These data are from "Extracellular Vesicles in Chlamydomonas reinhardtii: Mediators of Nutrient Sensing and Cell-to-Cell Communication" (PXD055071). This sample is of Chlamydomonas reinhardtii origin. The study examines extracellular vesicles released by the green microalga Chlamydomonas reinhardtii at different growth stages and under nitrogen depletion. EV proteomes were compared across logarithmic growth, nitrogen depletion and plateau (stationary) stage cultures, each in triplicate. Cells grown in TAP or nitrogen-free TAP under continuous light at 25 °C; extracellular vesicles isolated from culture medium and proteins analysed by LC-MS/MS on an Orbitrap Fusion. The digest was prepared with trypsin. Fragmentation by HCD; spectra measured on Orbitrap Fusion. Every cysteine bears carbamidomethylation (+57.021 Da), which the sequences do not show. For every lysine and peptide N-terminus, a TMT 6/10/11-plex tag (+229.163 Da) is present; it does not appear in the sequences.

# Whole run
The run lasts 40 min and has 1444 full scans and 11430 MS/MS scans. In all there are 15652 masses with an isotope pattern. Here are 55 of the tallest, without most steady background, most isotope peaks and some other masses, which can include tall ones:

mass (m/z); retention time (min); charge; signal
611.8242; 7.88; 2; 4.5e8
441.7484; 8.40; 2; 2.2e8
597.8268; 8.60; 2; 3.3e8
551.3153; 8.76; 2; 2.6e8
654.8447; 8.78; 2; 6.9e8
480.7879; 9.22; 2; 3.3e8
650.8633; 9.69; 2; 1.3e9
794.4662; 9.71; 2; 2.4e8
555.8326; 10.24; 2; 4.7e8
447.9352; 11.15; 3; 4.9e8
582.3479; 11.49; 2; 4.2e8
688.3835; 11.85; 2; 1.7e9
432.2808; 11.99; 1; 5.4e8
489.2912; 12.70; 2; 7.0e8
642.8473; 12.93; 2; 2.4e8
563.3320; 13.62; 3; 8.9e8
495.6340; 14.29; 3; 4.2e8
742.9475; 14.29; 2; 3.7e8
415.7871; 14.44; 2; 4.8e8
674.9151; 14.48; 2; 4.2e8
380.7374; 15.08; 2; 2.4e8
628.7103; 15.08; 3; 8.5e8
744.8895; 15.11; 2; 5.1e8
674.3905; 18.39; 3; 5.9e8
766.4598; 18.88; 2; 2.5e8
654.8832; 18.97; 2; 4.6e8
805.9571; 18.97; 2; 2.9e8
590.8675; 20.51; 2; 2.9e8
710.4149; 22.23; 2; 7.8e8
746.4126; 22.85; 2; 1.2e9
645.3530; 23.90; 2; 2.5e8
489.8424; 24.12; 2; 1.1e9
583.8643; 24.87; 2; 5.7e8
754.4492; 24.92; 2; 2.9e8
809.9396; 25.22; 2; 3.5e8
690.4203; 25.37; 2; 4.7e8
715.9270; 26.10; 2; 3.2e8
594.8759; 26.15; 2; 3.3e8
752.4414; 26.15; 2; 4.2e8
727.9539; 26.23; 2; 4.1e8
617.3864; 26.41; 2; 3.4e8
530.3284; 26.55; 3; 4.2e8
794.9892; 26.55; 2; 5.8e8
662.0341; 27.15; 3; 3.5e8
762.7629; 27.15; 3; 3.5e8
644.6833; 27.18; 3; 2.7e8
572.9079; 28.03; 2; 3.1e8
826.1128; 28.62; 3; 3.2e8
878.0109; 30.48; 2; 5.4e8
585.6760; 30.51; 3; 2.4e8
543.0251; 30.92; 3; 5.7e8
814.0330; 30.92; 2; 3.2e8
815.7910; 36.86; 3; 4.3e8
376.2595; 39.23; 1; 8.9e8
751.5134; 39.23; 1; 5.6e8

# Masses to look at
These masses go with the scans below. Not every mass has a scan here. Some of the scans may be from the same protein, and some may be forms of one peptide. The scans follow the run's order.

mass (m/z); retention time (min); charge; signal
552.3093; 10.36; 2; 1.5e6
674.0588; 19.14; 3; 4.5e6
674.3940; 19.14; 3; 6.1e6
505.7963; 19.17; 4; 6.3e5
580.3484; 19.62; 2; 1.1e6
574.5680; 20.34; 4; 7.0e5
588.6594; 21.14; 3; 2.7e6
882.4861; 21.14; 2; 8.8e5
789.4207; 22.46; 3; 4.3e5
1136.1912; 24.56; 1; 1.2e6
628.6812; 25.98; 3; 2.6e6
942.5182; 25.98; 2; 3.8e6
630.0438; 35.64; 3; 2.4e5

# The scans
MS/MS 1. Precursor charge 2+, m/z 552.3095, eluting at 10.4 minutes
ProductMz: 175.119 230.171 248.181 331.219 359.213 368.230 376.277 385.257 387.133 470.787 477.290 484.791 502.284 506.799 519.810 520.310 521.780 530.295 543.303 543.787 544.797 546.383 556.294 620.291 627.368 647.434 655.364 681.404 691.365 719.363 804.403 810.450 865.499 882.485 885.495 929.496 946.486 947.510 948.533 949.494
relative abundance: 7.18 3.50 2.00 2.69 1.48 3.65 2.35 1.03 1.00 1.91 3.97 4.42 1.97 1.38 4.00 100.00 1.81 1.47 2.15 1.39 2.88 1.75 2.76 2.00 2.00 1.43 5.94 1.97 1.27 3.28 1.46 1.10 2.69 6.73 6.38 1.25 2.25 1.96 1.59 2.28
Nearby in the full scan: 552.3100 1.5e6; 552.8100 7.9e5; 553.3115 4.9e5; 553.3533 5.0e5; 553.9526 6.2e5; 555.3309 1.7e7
Candidate: EM[Oxidation]NVPLR - 45%; alternatively another sequence or form - 55%
Fragment annotation:
y1 175.119
y3 385.257
b1 359.213
b3 620.291
b4 719.363
b6 929.496
y3-NH3 368.230
y6-CH4SO 681.404
b3-CH4SO 556.294
b4-CH4SO 655.364
b6-CH4SO 865.499
a1 331.219
a4 691.365
parent-CH4SO^2 520.310
parent-H2O^2 543.303
intact tag 230.171

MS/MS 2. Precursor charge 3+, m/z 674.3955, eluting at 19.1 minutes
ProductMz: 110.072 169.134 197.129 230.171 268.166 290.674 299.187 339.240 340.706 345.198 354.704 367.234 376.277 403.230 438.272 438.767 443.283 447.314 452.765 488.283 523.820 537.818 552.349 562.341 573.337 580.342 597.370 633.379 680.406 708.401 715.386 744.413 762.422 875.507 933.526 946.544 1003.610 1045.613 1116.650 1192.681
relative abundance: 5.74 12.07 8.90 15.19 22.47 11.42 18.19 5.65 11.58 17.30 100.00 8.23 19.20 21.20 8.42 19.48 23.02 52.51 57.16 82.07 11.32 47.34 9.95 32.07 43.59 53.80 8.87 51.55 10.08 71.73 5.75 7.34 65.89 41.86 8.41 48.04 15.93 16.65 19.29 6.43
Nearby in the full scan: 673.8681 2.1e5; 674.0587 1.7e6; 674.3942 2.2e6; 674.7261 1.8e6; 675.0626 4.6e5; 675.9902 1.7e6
Candidate: AAAHQPVAVAIEADAK via the M+1 peak - 99%
Fragment annotation:
y1 376.277
y2 447.314
y3 562.341
y4 633.379
y5 762.422
y6 875.507
y7 946.544
y8 1045.613
y9 1116.650
b3 443.283
b4 580.342
b4^2 290.674
b5 708.401
b5^2 354.704
b6^2 403.230
b7^2 452.765
b8^2 488.283
b9^2 537.818
b10^2 573.337
y5-H2O 744.413
a4 552.349
a5 680.406
internal PV-CO 169.134
internal PV 197.129
internal PVA 268.166
internal PVAV 367.234
internal PVAVA 438.272
imm. H 110.072
intact tag 230.171

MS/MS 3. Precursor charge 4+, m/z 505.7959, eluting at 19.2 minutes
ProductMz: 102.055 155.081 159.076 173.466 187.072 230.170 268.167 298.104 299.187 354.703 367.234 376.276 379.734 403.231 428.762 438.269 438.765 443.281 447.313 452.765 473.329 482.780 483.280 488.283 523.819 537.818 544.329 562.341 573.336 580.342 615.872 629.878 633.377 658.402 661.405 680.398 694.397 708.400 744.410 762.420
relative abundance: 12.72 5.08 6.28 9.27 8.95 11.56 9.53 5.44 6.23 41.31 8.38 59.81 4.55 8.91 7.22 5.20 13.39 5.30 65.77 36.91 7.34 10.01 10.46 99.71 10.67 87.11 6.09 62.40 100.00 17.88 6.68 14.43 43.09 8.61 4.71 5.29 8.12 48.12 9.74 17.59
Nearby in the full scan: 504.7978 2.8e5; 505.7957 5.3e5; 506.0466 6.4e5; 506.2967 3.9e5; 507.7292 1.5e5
Candidate: AAAHQPVAVAIEADAK - 99%
Fragment annotation:
y1 376.276
y2 447.313
y3 562.341
y4 633.377
y5 762.420
b3 443.281
b4 580.342
b5 708.400
b5^2 354.703
b6^2 403.231
b7^2 452.765
b8^2 488.283
b9^2 537.818
b10^2 573.336
b11^2 629.878
b12^2 694.397
y3-H2O 544.329
y5-H2O 744.410
internal AD-CO 159.076
internal AD 187.072
internal PVA 268.167
internal PVAV 367.234
internal PVAVA 438.269
imm. E 102.055
intact tag 230.170

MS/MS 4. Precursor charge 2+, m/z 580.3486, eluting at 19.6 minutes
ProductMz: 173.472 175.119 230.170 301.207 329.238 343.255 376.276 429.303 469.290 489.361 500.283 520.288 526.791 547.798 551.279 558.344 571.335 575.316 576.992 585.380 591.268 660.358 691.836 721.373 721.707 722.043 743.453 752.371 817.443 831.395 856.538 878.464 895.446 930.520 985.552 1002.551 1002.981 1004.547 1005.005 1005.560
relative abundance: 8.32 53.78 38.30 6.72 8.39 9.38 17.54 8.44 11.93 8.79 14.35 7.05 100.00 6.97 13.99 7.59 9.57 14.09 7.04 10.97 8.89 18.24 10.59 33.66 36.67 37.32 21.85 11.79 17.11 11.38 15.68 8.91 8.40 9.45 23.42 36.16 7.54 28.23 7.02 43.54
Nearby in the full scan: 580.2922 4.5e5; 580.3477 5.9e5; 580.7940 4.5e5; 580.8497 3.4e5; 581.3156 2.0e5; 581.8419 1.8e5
Candidate: LLETGIER - 95%
Fragment annotation:
y1 175.119
y5 575.316
y7 817.443
b1 343.255
b3 585.380
b5 743.453
b6 856.538
intact tag 230.170

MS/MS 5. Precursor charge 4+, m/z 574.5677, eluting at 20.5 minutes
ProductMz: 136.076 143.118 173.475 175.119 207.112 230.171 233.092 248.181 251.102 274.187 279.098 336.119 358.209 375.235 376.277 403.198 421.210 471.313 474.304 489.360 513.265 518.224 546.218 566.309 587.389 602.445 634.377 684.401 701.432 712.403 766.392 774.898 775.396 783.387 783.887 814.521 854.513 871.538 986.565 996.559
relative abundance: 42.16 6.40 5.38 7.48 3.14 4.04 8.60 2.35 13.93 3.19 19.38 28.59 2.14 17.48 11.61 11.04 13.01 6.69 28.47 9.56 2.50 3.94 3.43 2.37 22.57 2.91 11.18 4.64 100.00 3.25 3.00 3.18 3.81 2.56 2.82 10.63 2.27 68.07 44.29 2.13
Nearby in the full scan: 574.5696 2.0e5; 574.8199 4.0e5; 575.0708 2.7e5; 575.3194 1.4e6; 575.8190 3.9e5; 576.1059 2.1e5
Candidate: VAAYIN[Deamidated]GHEHDQQLIK - 80%; alternatively another sequence or form - 20%
Fragment annotation:
y1 376.277
y2 489.360
y3 602.445
y11^2 774.898
b3 471.313
b4 634.377
b12^2 783.387
y11-NH3^2 766.392
imm. Y 136.076
intact tag 230.171
y11^2 13C 775.396
b12^2 13C 783.887

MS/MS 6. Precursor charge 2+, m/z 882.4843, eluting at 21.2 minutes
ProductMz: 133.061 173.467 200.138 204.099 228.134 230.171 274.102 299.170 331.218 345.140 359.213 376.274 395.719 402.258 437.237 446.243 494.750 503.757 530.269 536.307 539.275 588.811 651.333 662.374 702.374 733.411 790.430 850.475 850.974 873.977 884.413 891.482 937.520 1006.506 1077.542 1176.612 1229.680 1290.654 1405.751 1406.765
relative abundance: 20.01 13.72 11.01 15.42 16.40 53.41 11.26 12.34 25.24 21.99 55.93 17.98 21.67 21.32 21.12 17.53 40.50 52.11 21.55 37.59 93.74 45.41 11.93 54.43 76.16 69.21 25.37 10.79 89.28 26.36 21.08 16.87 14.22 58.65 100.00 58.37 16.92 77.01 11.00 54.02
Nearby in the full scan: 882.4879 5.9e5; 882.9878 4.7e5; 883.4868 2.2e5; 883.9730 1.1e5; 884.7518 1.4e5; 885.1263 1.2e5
Candidate: EPGTTLTAIDCK - 90%
Fragment annotation:
y1 376.274
y2 536.307
y3 651.333
y11 1405.751
b1 359.213
a1 331.218
parent-NH3^2 873.977
intact tag 230.171

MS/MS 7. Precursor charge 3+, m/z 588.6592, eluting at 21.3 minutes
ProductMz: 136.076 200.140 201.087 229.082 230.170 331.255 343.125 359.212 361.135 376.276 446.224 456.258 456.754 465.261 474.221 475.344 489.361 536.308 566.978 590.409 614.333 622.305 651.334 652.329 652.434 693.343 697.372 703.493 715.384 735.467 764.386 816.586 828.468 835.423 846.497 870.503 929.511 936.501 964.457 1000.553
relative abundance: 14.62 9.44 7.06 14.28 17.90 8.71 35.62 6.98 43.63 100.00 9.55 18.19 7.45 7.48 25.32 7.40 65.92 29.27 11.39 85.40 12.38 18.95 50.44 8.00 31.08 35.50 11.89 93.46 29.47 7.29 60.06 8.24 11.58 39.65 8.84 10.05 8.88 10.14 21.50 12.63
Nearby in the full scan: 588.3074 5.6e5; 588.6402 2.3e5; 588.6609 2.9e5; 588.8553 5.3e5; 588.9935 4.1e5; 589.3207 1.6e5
Same neutral mass as scan 6, in a different charge state and at about the same time. Recurring here: that scan's b1, y1, y2 and y3.
Candidate: EPGTTLTAIDCK - 99%
Fragment annotation:
y1 376.276
y2 536.308
y3 651.334
y6 936.501
b1 359.212
b4 614.333
b5 715.384
b6 828.468
b7 929.511
b8 1000.553
b5-H2O 697.372
intact tag 230.170

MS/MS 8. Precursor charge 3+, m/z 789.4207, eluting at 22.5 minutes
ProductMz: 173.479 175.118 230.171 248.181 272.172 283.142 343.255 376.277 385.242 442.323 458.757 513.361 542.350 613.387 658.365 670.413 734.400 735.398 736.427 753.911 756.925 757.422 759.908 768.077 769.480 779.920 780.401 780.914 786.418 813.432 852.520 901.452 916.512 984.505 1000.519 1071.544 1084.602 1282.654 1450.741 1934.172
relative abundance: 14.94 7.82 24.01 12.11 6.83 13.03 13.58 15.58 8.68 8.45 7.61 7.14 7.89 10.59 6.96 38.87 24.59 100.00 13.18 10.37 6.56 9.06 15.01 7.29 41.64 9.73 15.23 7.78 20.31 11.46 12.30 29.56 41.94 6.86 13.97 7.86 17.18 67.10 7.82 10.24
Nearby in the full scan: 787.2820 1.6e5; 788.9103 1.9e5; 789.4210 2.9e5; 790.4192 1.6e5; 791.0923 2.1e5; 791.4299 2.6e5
Candidate: LQAAGVM[Oxidation]PAPNAVDGAAAAAAAGR - 99%
Fragment annotation:
y1 175.118
y8 658.365
y10 786.418
y11 901.452
y12 1000.519
y13 1071.544
y15 1282.654
y17 1450.741
b1 343.255
b3 542.350
b4 613.387
b5 670.413
b6 769.480
b7 916.512
b9 1084.602
b7-CH4SO 852.520
internal APN 283.142
intact tag 230.171

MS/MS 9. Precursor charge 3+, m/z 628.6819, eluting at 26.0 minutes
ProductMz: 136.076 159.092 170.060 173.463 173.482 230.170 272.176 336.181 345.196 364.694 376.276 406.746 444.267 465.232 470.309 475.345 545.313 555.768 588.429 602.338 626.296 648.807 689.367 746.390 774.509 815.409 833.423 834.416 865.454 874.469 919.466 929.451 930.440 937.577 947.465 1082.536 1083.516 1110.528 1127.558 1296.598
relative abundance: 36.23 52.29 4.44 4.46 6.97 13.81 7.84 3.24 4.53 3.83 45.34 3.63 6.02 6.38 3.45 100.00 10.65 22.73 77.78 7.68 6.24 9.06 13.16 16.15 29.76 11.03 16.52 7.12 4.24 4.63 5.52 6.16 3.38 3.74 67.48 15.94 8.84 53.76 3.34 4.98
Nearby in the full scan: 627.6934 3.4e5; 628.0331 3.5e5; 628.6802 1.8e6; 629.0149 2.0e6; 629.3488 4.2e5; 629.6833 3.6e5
Candidate: DVTGSGSNYWIVK - 99%
Fragment annotation:
y1 376.276
y2 475.345
y3 588.429
y4 774.509
y5 937.577
b1 345.196
b2 444.267
b3 545.313
b4 602.338
b5 689.367
b6 746.390
b7 833.423
b8 947.465
b9 1110.528
b10 1296.598
b7-H2O 815.409
b8-H2O 929.451
b8-NH3 930.440
a8 919.466
a9 1082.536
imm. Y 136.076
imm. W 159.092
intact tag 230.170

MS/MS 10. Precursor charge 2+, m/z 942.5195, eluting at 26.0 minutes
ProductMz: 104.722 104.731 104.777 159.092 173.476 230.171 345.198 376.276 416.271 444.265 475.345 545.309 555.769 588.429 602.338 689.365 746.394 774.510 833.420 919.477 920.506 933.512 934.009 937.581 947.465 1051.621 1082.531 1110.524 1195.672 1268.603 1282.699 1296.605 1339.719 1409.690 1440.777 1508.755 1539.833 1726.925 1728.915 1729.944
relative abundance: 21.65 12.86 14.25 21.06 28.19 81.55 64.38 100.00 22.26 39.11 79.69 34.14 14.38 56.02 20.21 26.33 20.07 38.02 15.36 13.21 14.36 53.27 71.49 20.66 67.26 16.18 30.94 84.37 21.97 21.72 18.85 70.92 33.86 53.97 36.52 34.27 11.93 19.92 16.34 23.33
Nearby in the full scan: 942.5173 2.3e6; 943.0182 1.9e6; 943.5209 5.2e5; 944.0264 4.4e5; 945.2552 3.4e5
Same neutral mass as scan 9, in a different charge state and at about the same time. The peaks in common include that scan's b8, b9, b10, y1, y2, y3, y4 and y5.
Candidate: DVTGSGSNYWIVK - 99%
Fragment annotation:
y1 376.276
y2 475.345
y3 588.429
y4 774.510
y5 937.581
y6 1051.621
y8 1195.672
y9 1282.699
y10 1339.719
y11 1440.777
y12 1539.833
b1 345.198
b2 444.265
b3 545.309
b4 602.338
b5 689.365
b6 746.394
b7 833.420
b8 947.465
b9 1110.524
b10 1296.605
b11 1409.690
b12 1508.755
a2 416.271
a9 1082.531
parent-H2O^2 933.512
parent-NH3^2 934.009
imm. W 159.092
intact tag 230.171

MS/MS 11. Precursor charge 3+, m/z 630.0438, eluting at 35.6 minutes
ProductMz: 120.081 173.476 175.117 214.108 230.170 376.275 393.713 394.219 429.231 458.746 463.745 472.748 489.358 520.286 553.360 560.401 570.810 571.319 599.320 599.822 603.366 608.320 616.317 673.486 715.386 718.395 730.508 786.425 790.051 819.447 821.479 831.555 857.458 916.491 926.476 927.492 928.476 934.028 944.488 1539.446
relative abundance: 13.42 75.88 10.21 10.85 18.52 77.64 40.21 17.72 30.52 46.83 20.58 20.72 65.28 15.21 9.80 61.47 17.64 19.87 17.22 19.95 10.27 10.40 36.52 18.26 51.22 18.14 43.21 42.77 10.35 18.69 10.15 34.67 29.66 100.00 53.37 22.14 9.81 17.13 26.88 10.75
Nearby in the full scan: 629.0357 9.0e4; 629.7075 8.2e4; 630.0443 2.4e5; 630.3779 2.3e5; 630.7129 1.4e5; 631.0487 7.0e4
Candidate: DAAEVAASLTGLALK - 99%
Fragment annotation:
y1 376.275
y2 489.358
y3 560.401
y4 673.486
y5 730.508
y6 831.555
b4 616.317
b5 715.386
b6 786.425
b7 857.458
b8 944.488
b8-H2O 926.476
intact tag 230.170

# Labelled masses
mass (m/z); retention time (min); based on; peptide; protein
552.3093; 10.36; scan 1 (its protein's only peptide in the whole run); EM[Oxidation]NVPLR (only a guess); Glutamate dehydrogenase (A0A2K3DS23), if the peptide is right (rests on one peptide)
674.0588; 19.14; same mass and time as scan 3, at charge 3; AAAHQPVAVAIEADAK; Uncharacterized protein (A0A2K3DFE4)
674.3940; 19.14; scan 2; AAAHQPVAVAIEADAK via the M+1 peak; Uncharacterized protein (A0A2K3DFE4)
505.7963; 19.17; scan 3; AAAHQPVAVAIEADAK; Uncharacterized protein (A0A2K3DFE4)
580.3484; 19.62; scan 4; LLETGIER; protein-serine/threonine phosphatase (A0A2K3DU16)
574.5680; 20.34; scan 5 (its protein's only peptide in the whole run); VAAYIN[Deamidated]GHEHDQQLIK (uncertain); Calcineurin-like phosphoesterase domain-containing protein (A0A2K3DMK1), if the peptide is right (rests on one peptide)
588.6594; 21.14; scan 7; EPGTTLTAIDCK; Right handed beta helix domain-containing protein (A0A2K3CR08)
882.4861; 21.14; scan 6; EPGTTLTAIDCK; Right handed beta helix domain-containing protein (A0A2K3CR08)
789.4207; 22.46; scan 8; LQAAGVM[Oxidation]PAPNAVDGAAAAAAAGR; Right handed beta helix domain-containing protein (A0A2K3CR08)
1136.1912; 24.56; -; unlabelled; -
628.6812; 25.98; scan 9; DVTGSGSNYWIVK; Uncharacterized protein (A0A2K3DFE4)
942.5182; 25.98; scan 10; DVTGSGSNYWIVK; Uncharacterized protein (A0A2K3DFE4)
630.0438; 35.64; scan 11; DAAEVAASLTGLALK; protein-serine/threonine phosphatase (A0A2K3DU16)

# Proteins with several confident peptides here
- Scans 2, 3, 9 and 10: 2 peptides of Uncharacterized protein (CHLRE_09g407700v5, A0A2K3DFE4). These scans cover residues 259-274 and 305-317 of its 501 residues.
- Scans 4 and 11: 2 peptides of protein-serine/threonine phosphatase (CHLRE_04g218150v5, A0A2K3DU16). These scans cover residues 304-311 and 376-390 of its 436 residues.
- Scans 6, 7 and 8: 2 peptides of Right handed beta helix domain-containing protein (CHLRE_17g731500v5, A0A2K3CR08). These scans cover residues 185-208 and 531-542 of its 710 residues.